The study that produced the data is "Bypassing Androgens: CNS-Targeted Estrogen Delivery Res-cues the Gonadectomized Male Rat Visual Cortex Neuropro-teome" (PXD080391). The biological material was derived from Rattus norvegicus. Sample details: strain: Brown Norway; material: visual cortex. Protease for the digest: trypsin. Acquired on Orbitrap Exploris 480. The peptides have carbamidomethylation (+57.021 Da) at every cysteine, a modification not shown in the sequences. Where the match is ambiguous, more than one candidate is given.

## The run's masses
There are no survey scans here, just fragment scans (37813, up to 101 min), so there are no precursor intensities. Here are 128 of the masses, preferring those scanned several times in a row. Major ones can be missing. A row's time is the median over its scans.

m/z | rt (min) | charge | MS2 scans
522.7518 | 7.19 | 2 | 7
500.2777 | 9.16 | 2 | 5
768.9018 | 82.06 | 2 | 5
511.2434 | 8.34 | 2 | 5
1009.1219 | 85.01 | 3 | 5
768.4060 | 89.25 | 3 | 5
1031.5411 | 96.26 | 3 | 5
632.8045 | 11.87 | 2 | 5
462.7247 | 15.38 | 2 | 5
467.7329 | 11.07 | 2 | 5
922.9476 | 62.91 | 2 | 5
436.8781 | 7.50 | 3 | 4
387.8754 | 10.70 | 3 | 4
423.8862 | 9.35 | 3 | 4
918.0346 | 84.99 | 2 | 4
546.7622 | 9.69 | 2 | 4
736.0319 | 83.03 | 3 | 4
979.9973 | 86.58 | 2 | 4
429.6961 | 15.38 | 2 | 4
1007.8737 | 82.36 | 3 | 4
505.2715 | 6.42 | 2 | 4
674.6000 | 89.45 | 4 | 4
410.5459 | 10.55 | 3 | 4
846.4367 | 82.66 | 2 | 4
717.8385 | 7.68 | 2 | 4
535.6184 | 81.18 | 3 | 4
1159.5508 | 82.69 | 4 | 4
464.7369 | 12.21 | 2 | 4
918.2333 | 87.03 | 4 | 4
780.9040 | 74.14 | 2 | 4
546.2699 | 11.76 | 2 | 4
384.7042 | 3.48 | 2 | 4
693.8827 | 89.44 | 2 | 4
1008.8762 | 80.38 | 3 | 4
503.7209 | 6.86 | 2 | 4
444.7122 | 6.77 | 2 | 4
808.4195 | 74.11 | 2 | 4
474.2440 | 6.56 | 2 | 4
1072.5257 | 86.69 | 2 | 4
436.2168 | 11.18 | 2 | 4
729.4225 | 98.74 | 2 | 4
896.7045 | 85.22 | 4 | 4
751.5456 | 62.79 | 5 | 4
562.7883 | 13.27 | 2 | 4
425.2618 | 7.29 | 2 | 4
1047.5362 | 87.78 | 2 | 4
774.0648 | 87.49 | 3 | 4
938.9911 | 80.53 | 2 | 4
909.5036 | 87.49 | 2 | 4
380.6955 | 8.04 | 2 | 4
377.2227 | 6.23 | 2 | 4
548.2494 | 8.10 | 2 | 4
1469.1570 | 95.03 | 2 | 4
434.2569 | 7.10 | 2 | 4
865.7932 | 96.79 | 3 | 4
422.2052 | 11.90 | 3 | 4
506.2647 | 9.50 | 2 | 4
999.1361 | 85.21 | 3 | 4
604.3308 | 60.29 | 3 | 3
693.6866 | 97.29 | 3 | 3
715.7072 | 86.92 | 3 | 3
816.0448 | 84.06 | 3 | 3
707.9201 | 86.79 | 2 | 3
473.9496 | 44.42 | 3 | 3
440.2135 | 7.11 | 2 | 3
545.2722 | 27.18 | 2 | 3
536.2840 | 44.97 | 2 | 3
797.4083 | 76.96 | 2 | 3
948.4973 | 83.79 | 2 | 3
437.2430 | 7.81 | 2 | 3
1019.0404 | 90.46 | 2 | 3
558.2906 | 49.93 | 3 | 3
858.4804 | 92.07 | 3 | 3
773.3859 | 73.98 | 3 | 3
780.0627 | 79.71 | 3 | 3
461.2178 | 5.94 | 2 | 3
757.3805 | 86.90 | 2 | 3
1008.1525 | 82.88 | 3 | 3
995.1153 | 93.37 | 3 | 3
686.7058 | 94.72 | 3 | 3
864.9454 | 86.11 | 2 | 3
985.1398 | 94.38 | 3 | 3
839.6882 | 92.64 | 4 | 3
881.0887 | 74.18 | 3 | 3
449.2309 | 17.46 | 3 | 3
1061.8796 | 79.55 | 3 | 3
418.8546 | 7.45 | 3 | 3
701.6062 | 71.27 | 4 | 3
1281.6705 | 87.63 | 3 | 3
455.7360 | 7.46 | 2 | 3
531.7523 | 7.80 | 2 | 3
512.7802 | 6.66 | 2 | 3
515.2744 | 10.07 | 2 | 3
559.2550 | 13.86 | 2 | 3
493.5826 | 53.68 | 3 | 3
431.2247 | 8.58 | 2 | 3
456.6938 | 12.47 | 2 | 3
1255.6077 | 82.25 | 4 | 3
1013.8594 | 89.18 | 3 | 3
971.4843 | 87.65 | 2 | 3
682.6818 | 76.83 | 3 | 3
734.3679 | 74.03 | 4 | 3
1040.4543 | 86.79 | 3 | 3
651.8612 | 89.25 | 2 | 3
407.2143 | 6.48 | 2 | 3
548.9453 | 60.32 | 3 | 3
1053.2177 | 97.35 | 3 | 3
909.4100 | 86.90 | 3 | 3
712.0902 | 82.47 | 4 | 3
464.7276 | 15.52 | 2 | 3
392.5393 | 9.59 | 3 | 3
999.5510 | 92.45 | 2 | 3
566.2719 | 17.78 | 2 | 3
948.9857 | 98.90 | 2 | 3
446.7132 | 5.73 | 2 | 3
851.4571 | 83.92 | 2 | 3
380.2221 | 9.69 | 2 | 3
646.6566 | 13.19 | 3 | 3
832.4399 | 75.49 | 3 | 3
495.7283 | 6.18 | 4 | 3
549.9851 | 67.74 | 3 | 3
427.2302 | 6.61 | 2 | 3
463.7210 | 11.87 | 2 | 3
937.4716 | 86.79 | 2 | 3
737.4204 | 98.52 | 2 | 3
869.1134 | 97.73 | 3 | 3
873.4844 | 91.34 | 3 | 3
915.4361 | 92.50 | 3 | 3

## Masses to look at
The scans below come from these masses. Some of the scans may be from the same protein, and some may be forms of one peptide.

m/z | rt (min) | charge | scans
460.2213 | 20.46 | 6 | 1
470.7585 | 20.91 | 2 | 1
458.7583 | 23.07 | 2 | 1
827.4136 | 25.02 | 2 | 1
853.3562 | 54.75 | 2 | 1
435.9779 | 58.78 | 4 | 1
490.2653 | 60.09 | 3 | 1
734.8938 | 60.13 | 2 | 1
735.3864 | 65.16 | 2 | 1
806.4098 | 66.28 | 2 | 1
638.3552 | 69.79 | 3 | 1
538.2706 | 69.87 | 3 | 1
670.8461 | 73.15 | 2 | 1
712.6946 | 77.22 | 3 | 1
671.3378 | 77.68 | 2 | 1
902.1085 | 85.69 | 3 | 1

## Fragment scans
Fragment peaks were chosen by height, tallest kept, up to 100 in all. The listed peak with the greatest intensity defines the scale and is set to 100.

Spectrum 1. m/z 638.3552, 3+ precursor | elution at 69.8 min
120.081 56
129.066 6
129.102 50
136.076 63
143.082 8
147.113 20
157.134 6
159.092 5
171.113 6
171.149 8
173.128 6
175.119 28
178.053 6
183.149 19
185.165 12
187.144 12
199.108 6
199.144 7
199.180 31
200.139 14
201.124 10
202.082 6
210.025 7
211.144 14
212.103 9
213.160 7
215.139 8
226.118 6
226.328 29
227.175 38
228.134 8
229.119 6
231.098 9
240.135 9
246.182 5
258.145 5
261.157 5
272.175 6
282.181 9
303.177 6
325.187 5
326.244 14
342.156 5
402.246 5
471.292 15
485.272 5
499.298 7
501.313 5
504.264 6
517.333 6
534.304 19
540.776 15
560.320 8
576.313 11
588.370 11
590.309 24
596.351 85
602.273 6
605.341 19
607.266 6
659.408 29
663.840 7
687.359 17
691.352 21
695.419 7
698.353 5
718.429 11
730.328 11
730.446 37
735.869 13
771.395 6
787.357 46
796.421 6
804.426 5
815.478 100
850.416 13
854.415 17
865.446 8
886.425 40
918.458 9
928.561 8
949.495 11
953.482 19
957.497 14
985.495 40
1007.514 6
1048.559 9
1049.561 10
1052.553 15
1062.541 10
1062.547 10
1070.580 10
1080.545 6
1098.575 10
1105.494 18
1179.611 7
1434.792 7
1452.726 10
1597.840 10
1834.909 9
Annotation: 120.081 (b2-NH3²⁺), 136.076 (Imm-Y), 175.119 (y1), 282.181 (PLA internal), 303.177 (y5²⁺), 534.304 (y4), 605.341 (y5), 718.429 (y6), 787.357 (b7), 815.478 (y7), 886.425 (b8), 928.561 (y8), 957.497 (a9), 985.495 (b9), 1070.580 (a10), 1098.575 (b10)
Top hit: VRGEETDVVLPLAPYVR - 99%

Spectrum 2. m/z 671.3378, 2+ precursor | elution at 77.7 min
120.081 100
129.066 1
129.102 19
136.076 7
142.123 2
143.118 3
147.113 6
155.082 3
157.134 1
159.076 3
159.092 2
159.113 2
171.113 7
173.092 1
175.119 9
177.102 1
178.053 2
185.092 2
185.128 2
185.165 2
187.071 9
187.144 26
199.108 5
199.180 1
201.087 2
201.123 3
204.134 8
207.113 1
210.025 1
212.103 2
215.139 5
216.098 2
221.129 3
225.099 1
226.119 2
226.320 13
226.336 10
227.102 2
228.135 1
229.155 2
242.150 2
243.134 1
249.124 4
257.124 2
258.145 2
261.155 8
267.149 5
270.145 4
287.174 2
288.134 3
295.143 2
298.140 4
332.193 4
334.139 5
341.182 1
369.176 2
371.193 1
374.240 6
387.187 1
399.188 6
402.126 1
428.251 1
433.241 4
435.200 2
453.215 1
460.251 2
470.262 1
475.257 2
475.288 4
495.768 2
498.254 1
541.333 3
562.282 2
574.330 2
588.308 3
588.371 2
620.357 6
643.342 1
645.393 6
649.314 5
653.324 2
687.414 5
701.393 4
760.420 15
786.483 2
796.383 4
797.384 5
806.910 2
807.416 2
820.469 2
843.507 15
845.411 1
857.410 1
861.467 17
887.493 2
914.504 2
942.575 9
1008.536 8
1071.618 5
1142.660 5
Annotation: 120.081 (Imm-F), 129.102 (y1-H2O), 147.113 (y1), 159.076 (a2), 187.071 (b2), 204.134 (y2), 228.135 (LGG internal), 261.155 (y3), 334.139 (b3), 374.240 (y4), 387.187 (TN[Deamidated]GL internal), 453.215 (GFFT internal), 475.288 (y5), 495.768 (y10-H2O²⁺), 588.371 (y6), 645.393 (y7), 760.420 (y8), 861.467 (y9), 1008.536 (y10)
Top hit: EGFFTN[Deamidated]GLTLGGK - 99%

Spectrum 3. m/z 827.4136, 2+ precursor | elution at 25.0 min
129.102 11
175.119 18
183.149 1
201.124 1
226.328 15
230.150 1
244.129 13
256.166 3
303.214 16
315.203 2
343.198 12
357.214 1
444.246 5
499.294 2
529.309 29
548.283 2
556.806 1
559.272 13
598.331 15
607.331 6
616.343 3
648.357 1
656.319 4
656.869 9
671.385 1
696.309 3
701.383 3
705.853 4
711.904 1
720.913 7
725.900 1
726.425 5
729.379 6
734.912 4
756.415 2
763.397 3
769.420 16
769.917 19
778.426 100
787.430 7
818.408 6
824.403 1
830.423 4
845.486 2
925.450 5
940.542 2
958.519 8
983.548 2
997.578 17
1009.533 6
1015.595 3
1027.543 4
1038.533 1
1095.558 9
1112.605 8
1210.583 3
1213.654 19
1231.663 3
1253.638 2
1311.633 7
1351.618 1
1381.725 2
Annotation: 175.119 (y1), 244.129 (b2), 357.214 (b3), 705.853 (y13²⁺), 818.408 (p-H2O²⁺)
Top hit: KDIESYKSGSGVNNR - 55%

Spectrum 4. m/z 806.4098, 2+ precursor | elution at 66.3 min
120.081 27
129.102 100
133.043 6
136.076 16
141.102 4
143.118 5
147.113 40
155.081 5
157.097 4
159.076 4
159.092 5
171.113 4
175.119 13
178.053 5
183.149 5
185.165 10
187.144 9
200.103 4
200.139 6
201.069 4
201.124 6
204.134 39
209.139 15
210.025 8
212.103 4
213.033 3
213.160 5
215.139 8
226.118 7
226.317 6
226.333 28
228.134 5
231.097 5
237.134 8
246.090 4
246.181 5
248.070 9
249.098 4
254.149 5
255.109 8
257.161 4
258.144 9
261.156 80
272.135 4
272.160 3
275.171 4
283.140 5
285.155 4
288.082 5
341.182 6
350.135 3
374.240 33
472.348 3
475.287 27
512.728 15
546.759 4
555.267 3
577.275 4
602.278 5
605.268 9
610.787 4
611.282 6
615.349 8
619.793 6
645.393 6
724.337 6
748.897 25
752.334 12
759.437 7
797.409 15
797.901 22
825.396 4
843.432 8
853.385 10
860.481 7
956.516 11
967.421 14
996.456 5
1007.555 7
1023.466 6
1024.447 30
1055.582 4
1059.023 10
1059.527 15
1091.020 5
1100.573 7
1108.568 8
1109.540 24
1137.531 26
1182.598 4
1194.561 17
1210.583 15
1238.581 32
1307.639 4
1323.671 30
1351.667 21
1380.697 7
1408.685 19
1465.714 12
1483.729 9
Relative to scan 2, the neutral mass is about 270.14 Da heavier. Shared peaks include that scan's y1, y2, y3, y4, y5 and y7.
Annotation: 120.081 (Imm-F), 129.102 (y1-H2O), 143.118 (GL-CO internal), 147.113 (y1), 171.113 (GL internal), 187.144 (LT-CO internal), 204.134 (y2), 215.139 (LT internal), 228.134 (LGG internal), 254.149 (GLT-H2O internal), 255.109 (b2-NH3), 261.156 (y3), 272.135 (b2), 272.160 (GLT internal), 285.155 (NGL internal), 374.240 (y4), 475.287 (y5), 512.728 (b9²⁺), 577.275 (a5), 605.268 (b5), 610.787 (b11-H2O²⁺), 611.282 (b11-NH3²⁺), 619.793 (b11²⁺), 645.393 (y7), 724.337 (a6), 748.897 (y14²⁺), 752.334 (b6), 759.437 (y8), 797.409 (p-H2O²⁺), 797.901 (p-NH3²⁺), 853.385 (b7), 860.481 (y9), 967.421 (b8), 996.456 (a9), 1007.555 (y10), 1024.447 (b9), 1109.540 (a10), 1137.531 (b10), 1210.583 (a11), 1238.581 (b11), 1323.671 (a12), 1351.667 (b12), 1380.697 (a13), 1408.685 (b13), 1465.714 (b14)
Top hit: DREGFFTNGLTLGGK - 99%

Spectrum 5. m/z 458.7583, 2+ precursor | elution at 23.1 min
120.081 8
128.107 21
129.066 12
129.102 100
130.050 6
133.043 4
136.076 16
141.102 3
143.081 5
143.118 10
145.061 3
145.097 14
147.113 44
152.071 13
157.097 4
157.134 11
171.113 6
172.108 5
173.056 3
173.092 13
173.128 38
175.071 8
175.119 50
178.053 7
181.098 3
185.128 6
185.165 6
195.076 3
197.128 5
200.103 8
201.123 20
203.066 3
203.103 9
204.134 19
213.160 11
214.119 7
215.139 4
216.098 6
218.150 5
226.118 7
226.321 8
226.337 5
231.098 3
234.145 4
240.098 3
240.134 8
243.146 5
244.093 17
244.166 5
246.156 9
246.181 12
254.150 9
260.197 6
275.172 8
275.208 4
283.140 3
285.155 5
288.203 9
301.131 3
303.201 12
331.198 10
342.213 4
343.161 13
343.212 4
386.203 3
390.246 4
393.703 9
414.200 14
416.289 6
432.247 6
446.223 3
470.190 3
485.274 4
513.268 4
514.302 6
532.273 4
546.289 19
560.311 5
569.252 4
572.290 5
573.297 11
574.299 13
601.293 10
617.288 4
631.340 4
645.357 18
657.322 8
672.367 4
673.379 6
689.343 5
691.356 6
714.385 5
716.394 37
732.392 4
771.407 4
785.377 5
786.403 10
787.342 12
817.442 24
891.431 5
Annotation: 129.102 (y1-H2O), 147.113 (y1), 173.128 (a2), 201.123 (b2), 204.134 (y2), 244.166 (a3), 254.150 (b3-H2O), 285.155 (AVN internal), 303.201 (y3), 343.161 (VNE internal), 386.203 (TAVN internal), 414.200 (AVNE internal), 432.247 (y4), 485.274 (b5), 546.289 (y5), 645.357 (y6), 716.394 (y7), 817.442 (y8)
Top hit: VTAVNEVGK - 99%

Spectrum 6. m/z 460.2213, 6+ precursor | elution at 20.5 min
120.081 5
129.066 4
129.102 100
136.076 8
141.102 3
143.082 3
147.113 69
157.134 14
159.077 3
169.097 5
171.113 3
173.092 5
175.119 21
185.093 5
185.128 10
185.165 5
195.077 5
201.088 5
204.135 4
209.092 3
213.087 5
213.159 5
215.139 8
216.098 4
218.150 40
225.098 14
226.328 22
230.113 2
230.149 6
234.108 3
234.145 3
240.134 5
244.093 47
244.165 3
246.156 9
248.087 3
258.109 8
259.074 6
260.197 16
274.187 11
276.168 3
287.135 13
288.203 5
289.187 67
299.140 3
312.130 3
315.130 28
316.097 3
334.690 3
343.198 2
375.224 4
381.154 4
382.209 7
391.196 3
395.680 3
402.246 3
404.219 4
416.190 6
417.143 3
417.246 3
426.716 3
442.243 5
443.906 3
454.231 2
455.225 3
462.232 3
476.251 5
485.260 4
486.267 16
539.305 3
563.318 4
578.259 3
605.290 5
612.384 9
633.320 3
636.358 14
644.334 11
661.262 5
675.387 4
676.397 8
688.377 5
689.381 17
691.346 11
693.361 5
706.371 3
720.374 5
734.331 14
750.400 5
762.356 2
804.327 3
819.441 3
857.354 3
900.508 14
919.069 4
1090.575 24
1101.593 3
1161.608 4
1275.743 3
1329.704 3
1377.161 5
Annotation: 175.119 (y1), 225.098 (b2), 288.203 (y2), 312.130 (b3), 381.154 (b4-H2O), 402.246 (y3), 443.906 (y12³⁺), 476.251 (y13³⁺), 539.305 (y4), 636.358 (y5), 750.400 (y6), 1090.575 (y9), 1161.608 (y10), 1329.704 (y12)
Top hit: SHSSQPSDHHETPPAAPDKNPHNIR - 90%

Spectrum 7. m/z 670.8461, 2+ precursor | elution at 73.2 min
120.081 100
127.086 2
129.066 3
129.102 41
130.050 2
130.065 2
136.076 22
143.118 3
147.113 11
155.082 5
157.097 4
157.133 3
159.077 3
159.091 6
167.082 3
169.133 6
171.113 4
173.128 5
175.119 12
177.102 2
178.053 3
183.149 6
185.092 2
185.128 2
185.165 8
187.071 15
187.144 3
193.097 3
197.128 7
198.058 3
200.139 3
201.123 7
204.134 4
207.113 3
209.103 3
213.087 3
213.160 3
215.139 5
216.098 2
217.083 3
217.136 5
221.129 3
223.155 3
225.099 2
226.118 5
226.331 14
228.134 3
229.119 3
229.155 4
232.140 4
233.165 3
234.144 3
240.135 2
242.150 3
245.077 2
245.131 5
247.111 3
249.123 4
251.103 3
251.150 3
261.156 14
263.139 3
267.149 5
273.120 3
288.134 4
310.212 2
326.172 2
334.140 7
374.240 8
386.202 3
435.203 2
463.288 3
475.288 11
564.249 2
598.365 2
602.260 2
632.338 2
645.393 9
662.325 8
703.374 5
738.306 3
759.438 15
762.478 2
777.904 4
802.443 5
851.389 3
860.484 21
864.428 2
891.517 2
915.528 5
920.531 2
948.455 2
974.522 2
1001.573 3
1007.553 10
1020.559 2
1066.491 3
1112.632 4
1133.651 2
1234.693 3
Compared with scan 2, the neutral mass is about 0.98 Da lighter. Shared peaks include that scan's b2, b3, y1, y2, y3, y4, y5 and y7. Shifted by that mass: that scan's y8 to 759.438, y9 to 860.484, y10 to 1007.553.
Annotation: 120.081 (Imm-F), 129.102 (y1-H2O), 143.118 (GL-CO internal), 147.113 (y1), 159.077 (a2), 171.113 (GL internal), 187.071 (b2), 187.144 (LT-CO internal), 197.128 (LT-H2O internal), 204.134 (y2), 215.139 (LT internal), 216.098 (TN internal), 221.129 (FT-CO internal), 228.134 (LGG internal), 249.123 (FT internal), 261.156 (y3), 273.120 (TNG internal), 334.140 (b3), 374.240 (y4), 386.202 (TNGL internal), 475.288 (y5), 564.249 (b5-H2O), 645.393 (y7), 759.438 (y8), 860.484 (y9), 1007.553 (y10)
Top hit: EGFFTNGLTLGGK - 99%
Apparently also in the isolation window: VGESFEETLEETVVSTKK, 3+, precursor 671.34. Ions: 157.097 (b2), 463.288 (y4), 891.517 (y8), 1020.559 (y9), 1234.693 (y11)

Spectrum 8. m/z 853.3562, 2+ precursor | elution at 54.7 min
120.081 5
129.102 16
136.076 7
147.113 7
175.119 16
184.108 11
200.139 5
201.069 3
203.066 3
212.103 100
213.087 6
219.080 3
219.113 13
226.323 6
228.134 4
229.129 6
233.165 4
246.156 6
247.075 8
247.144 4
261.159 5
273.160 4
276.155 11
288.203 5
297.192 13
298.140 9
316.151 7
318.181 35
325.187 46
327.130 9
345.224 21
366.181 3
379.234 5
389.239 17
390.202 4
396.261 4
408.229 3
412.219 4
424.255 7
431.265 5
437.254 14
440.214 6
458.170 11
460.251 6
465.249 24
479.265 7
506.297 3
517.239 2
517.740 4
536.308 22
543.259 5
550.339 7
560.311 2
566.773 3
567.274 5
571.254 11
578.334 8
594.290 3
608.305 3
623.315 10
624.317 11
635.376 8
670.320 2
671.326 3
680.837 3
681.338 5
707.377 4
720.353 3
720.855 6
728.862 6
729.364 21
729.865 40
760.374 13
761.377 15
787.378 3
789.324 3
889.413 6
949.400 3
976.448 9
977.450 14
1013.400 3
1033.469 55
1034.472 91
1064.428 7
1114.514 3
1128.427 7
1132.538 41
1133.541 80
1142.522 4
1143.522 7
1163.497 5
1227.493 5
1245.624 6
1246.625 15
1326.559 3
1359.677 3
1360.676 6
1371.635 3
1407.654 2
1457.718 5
Annotation: 136.076 (Imm-Y), 175.119 (y1), 203.066 (b2), 288.203 (y2), 298.140 (b3-H2O), 316.151 (b3), 949.400 (y8-CH4SO), 1013.400 (y8), 1064.428 (y9-CH4SO), 1128.427 (y9), 1163.497 (y10-CH4SO), 1227.493 (y10), 1326.559 (y11-CH4SO)
Top hit: DSLYVDSDCTM[Oxidation]DIR - 90%

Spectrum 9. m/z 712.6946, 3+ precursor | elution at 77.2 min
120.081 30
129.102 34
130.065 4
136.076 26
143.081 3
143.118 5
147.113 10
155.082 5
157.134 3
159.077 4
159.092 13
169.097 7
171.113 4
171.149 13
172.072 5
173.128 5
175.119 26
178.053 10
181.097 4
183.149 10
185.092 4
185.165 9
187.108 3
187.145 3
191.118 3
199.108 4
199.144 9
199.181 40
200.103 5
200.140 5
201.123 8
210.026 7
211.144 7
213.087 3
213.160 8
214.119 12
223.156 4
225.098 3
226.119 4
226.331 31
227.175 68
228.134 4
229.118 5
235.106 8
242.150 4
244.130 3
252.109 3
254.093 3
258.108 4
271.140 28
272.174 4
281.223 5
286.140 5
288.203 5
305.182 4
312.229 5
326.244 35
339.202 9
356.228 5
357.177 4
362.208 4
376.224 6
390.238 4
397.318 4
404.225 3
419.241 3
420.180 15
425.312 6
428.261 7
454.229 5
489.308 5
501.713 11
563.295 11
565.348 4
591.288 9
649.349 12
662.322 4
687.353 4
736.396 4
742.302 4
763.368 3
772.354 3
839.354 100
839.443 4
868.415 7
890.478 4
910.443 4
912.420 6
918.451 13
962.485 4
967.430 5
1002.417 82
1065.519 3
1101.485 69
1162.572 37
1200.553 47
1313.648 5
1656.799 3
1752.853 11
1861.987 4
Annotation: 120.081 (Imm-F), 175.119 (y1), 214.119 (b2), 271.140 (b3), 272.174 (y2), 419.241 (y3), 649.349 (y5), 868.415 (y15-NH3²⁺), 918.451 (y8), 1065.519 (y9), 1162.572 (y10), 1752.853 (y15)
Top hit: VNGLPIENHPFPGDVMFPR - 99%

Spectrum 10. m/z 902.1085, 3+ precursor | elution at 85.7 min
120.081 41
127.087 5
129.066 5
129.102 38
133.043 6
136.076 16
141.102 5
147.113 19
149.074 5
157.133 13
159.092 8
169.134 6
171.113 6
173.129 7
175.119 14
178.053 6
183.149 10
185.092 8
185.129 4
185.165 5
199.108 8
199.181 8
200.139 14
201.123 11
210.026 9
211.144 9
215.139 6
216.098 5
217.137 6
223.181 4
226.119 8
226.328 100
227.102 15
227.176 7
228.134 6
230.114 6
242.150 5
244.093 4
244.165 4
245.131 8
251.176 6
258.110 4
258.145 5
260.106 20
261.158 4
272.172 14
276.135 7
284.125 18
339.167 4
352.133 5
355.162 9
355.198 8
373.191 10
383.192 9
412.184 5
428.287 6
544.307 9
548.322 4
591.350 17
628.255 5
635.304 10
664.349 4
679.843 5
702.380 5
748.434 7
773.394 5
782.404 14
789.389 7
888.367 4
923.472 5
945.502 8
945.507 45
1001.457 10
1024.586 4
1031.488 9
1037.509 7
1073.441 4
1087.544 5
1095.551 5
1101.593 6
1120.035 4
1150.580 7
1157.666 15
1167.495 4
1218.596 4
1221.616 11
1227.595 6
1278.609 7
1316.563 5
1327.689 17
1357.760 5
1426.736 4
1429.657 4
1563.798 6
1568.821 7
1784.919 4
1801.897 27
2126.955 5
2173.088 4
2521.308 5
Annotation: 120.081 (Imm-F), 129.066 (b2), 129.102 (y1-H2O), 136.076 (Imm-Y), 147.113 (y1), 412.184 (b5), 591.350 (y5), 628.255 (b7), 664.349 (y12²⁺), 702.380 (y6-NH3), 888.367 (b9), 945.502 (y8), 1001.457 (b10), 1101.593 (y10), 1327.689 (y12)
Top hit: GAGPESEPYIFQTPEGVPEQPSFLK - 90%
Apparently also in the isolation window: MQLIMLCYNPDFEK, 2+, precursor 901.42. Ions: 260.106 (b2), 373.191 (b3), 635.304 (y5), 1316.563 (y10), 1429.657 (y11)

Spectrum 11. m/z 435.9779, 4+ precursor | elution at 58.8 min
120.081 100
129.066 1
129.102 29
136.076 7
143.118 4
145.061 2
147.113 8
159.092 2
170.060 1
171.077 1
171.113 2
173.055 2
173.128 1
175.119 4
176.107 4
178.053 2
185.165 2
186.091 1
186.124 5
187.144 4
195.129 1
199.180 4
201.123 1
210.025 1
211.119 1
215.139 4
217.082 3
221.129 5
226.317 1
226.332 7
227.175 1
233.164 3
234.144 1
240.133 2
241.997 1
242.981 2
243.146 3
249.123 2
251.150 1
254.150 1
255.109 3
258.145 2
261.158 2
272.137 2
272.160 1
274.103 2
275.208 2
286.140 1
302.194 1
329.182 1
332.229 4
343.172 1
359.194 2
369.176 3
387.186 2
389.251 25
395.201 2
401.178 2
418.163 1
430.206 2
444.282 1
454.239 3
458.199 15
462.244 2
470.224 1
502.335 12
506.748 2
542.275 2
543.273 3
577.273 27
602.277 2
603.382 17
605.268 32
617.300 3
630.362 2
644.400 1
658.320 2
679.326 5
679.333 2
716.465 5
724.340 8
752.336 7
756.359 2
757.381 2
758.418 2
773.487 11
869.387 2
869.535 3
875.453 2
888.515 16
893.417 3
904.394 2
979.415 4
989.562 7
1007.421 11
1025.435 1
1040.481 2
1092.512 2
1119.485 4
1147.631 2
Relative to scan 4, the neutral mass is about 129.08 Da heavier. The peaks in common include that scan's b2, b5, b6 and y1. Shifted by that mass: that scan's y8 to 888.515 (y9 here), y9 to 989.562 (y10 here).
Annotation: 120.081 (Imm-F), 129.102 (y1-H2O), 143.118 (GL-CO internal), 145.061 (N[Deamidated]G-CO internal), 147.113 (y1), 171.113 (GL internal), 173.055 (N[Deamidated]G internal), 186.124 (GK internal), 187.144 (LT-CO internal), 195.129 (y4²⁺), 215.139 (LT internal), 217.082 (TN[Deamidated] internal), 221.129 (FT-CO internal), 243.146 (GGK internal), 249.123 (FT internal), 254.150 (GLT-H2O internal), 255.109 (b2-NH3), 272.137 (b2), 272.160 (GLT internal), 274.103 (TN[Deamidated]G internal), 275.208 (y2), 286.140 (N[Deamidated]GL internal), 302.194 (y6²⁺), 329.182 (TLGG internal), 332.229 (y3), 343.172 (REG internal), 387.186 (TN[Deamidated]GL internal), 389.251 (y4), 401.178 (b3), 430.206 (a4), 458.199 (b4), 502.335 (y5), 577.273 (a5), 603.382 (y6), 605.268 (b5), 716.465 (y7), 724.340 (a6), 752.336 (b6), 773.487 (y8), 888.515 (y9), 989.562 (y10), 1007.421 (b9-H2O), 1025.435 (b9)
Top hit: DREGFFTN[Deamidated]GLTLGGKK - 99%

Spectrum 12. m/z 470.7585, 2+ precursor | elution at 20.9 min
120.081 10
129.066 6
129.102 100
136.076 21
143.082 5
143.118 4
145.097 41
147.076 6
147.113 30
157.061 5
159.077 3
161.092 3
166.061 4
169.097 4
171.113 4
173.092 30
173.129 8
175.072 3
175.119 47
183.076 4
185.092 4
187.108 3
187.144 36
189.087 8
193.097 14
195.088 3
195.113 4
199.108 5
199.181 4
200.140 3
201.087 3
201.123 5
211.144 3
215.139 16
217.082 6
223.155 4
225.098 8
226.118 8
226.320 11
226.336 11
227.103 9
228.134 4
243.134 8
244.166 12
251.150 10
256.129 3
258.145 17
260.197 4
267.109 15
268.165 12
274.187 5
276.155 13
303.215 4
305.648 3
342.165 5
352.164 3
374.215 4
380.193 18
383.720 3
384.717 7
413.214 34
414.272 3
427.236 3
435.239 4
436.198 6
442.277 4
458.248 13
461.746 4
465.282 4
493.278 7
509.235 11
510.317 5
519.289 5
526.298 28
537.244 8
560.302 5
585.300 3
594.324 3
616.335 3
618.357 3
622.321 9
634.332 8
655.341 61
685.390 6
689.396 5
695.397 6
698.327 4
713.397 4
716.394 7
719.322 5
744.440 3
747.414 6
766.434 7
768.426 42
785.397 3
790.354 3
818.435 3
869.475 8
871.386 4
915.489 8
Annotation: 129.102 (y1-H2O), 145.097 (a2), 147.113 (y1), 173.092 (b2), 258.145 (y2-H2O), 268.165 (b3-H2O), 276.155 (y2), 380.193 (EIH internal), 384.717 (y6²⁺), 413.214 (y3), 435.239 (y7²⁺), 493.278 (IEIH internal), 509.235 (EIHE internal), 526.298 (y4), 655.341 (y5), 768.426 (y6), 869.475 (y7)
Top hit: ATIEIHEK - 99%

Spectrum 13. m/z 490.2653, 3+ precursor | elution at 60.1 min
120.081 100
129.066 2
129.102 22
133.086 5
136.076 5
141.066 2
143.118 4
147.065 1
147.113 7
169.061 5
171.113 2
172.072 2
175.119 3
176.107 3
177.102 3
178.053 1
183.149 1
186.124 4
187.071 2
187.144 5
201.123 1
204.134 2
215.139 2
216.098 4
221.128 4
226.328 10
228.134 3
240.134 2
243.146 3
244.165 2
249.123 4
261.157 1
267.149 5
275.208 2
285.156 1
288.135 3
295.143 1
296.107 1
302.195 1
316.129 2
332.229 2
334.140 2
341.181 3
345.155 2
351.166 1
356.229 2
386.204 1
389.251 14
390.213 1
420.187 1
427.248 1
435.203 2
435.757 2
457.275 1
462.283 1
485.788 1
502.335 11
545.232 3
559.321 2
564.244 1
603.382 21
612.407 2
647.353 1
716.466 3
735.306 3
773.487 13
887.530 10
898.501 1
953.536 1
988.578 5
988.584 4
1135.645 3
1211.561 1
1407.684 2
Against scan 7, the neutral mass is about 128.10 Da heavier. Shared peaks include scan 7's b2, b3 and y1. Shifted by that mass: scan 7's y2 to 332.229 (y3 here), y3 to 389.251 (y4 here), y4 to 502.335 (y5 here), y5 to 603.382 (y6 here), y7 to 773.487 (y8 here).
Annotation: 120.081 (Imm-F), 129.102 (y1-H2O), 143.118 (GL-CO internal), 147.113 (y1), 169.061 (b2-H2O), 171.113 (GL internal), 172.072 (NG internal), 186.124 (GK internal), 187.071 (b2), 187.144 (LT-CO internal), 215.139 (LT internal), 216.098 (TN internal), 221.128 (FT-CO internal), 228.134 (LGG internal), 243.146 (GGK internal), 249.123 (FT internal), 267.149 (FF-CO internal), 275.208 (y2), 285.156 (NGL internal), 295.143 (FF internal), 302.195 (y6²⁺), 316.129 (b3-H2O), 332.229 (y3), 334.140 (b3), 356.229 (LGGK internal), 386.204 (TNGL internal), 389.251 (y4), 420.187 (FTNG internal), 435.757 (y9-NH3²⁺), 485.788 (y10-H2O²⁺), 502.335 (y5), 559.321 (y11-H2O²⁺), 564.244 (b5-H2O), 603.382 (y6), 716.466 (y7), 735.306 (b7-H2O), 773.487 (y8), 887.530 (y9), 988.578 (y10), 1135.645 (y11)
Top hit: EGFFTNGLTLGGKK - 99%

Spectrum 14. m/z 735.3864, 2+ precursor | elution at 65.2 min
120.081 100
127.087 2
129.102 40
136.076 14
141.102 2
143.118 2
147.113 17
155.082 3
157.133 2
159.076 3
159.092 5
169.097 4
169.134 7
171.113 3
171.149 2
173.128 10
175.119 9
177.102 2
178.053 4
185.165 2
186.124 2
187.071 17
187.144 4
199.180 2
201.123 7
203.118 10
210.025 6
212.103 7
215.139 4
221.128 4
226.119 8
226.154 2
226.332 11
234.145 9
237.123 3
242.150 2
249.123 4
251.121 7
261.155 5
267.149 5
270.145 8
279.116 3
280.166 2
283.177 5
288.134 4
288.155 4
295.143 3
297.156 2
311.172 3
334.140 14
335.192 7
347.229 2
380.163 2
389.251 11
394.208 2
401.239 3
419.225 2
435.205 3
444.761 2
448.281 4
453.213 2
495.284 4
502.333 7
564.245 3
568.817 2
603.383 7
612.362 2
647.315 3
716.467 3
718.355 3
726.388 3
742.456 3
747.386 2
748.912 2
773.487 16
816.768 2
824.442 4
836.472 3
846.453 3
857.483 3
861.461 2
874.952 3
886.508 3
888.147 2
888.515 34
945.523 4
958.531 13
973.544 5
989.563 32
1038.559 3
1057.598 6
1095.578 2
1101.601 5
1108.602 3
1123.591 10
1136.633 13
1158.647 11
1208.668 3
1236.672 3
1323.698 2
Compared with scan 13, this peptide measures about 0.98 Da heavier. The peaks in common include that scan's b2, b3, y1, y4, y5, y6, y7 and y8. Shifted by that mass: scan 13's y9 to 888.515, y10 to 989.563, y11 to 1136.633.
Annotation: 120.081 (Imm-F), 129.102 (y1-H2O), 143.118 (GL-CO internal), 147.113 (y1), 159.076 (a2), 171.113 (GL internal), 186.124 (GK internal), 187.071 (b2), 187.144 (LT-CO internal), 215.139 (LT internal), 221.128 (FT-CO internal), 249.123 (FT internal), 267.149 (FF-CO internal), 295.143 (FF internal), 334.140 (b3), 389.251 (y4), 444.761 (y9²⁺), 453.213 (GFFT internal), 495.284 (y10²⁺), 502.333 (y5), 564.245 (b5-H2O), 568.817 (y11²⁺), 603.383 (y6), 716.467 (y7), 773.487 (y8), 888.515 (y9), 989.563 (y10), 1136.633 (y11), 1323.698 (y13-NH3)
Top hit: EGFFTN[Deamidated]GLTLGGKK - 99%

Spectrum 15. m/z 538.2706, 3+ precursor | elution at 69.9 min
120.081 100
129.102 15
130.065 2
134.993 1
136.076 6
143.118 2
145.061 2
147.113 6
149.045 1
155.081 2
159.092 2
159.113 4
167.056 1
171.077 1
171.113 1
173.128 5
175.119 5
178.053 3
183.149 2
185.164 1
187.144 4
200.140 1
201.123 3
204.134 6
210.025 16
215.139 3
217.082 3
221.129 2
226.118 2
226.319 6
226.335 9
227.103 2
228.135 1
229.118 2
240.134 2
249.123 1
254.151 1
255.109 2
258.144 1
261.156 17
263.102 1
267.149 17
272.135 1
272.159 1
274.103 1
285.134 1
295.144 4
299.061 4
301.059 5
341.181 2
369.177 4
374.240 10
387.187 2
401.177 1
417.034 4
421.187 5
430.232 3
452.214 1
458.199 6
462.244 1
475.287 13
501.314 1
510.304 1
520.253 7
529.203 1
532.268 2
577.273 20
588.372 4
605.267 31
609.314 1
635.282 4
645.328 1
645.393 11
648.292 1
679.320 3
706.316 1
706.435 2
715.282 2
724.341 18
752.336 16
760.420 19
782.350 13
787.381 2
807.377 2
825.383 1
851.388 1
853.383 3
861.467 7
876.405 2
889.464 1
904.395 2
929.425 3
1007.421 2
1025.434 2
Compared with scan 4, this peptide measures about 0.98 Da heavier. Recurring here: that scan's b6, b7, y1, y2, y3, y4, y5 and y7. Moved by the same mass: scan 4's b9 to 1025.434, y8 to 760.420, y9 to 861.467.
Annotation: 120.081 (Imm-F), 129.102 (y1-H2O), 143.118 (GL-CO internal), 147.113 (y1), 171.113 (GL internal), 187.144 (LT-CO internal), 204.134 (y2), 215.139 (LT internal), 217.082 (TN[Deamidated] internal), 221.129 (FT-CO internal), 228.135 (LGG internal), 249.123 (FT internal), 254.151 (GLT-H2O internal), 255.109 (b2-NH3), 261.156 (y3), 267.149 (FF-CO internal), 272.135 (b2), 272.159 (GLT internal), 274.103 (TN[Deamidated]G internal), 295.144 (FF internal), 374.240 (y4), 387.187 (TN[Deamidated]GL internal), 401.177 (b3), 458.199 (b4), 475.287 (y5), 532.268 (p-H2O³⁺), 577.273 (a5), 588.372 (y6), 605.267 (b5), 645.393 (y7), 724.341 (a6), 752.336 (b6), 760.420 (y8), 825.383 (a7), 853.383 (b7), 861.467 (y9), 1007.421 (b9-H2O), 1025.434 (b9)
Top hit: DREGFFTN[Deamidated]GLTLGGK - 99%

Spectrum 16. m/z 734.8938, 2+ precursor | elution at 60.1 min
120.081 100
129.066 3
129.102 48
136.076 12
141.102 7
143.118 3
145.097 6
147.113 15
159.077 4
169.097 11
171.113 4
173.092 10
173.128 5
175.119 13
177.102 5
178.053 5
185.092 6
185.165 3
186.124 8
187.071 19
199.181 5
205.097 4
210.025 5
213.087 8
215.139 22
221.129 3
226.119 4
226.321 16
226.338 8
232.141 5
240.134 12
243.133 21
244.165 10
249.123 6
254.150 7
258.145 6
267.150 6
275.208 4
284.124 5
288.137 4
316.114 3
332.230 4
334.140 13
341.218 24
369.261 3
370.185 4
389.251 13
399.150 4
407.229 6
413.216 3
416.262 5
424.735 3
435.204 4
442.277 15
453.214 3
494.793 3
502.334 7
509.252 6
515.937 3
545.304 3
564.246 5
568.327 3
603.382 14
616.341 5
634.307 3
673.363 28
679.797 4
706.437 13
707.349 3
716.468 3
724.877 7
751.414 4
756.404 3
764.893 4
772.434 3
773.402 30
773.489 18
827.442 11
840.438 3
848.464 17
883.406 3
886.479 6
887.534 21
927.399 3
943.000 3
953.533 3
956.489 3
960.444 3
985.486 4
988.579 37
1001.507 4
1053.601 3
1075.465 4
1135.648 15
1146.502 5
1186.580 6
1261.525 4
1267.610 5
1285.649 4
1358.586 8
The same neutral mass as scan 13, in a different charge state and at about the same time. Shared peaks include that scan's y4, y5, y6, y7, y8, y9, y10 and y11.
Annotation: 120.081 (Imm-F), 129.102 (y1-H2O), 147.113 (y1), 159.077 (a2), 187.071 (b2), 275.208 (y2), 332.230 (y3), 334.140 (b3), 389.251 (y4), 453.214 (GFFT internal), 494.793 (y10²⁺), 502.334 (y5), 564.246 (b5-H2O), 568.327 (y11²⁺), 603.382 (y6), 716.468 (y7), 773.489 (y8), 887.534 (y9), 988.579 (y10), 1135.648 (y11)
Top hit: EGFFTNGLTLGGKK - 99%

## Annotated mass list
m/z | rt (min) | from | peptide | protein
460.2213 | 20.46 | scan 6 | SHSSQPSDHHETPPAAPDKNPHNIR | Chl1
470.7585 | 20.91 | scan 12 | ATIEIHEK | Chl1
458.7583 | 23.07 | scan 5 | VTAVNEVGK | Chl1
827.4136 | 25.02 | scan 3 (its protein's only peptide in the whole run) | KDIESYKSGSGVNNR (uncertain) | Gosr1, if the peptide is right (rests on one peptide)
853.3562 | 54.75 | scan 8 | DSLYVDSDCTM[Oxidation]DIR | Pfn2
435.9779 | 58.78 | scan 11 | DREGFFTN[Deamidated]GLTLGGKK | Pfn2
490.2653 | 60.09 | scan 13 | EGFFTNGLTLGGKK | Pfn2
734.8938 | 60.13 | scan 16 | EGFFTNGLTLGGKK | Pfn2
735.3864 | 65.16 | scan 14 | EGFFTN[Deamidated]GLTLGGKK | Pfn2
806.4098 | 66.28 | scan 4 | DREGFFTNGLTLGGK | Pfn2
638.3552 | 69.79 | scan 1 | VRGEETDVVLPLAPYVR | Chl1
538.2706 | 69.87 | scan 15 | DREGFFTN[Deamidated]GLTLGGK | Pfn2
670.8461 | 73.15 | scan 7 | EGFFTNGLTLGGK | Pfn2
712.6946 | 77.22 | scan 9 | VNGLPIENHPFPGDVMFPR | Chl1
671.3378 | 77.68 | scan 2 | EGFFTN[Deamidated]GLTLGGK | Pfn2
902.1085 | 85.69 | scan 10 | GAGPESEPYIFQTPEGVPEQPSFLK | Chl1

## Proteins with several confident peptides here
- Scans 1, 5, 6, 9, 10 and 12: 6 peptides of Neural cell adhesion molecule L1-like protein (Chl1, M0RC17). These scans cover residues 301-308, 381-399, 680-696, 701-734 and 914-938 of its 1224 residues.
- Scans 2, 4, 7, 8, 11, 13, 14, 15 and 16: 5 peptides of Profilin-2 (Pfn2, Q9EPC6). These scans cover residues 55-70 and 76-89 of its 140 residues.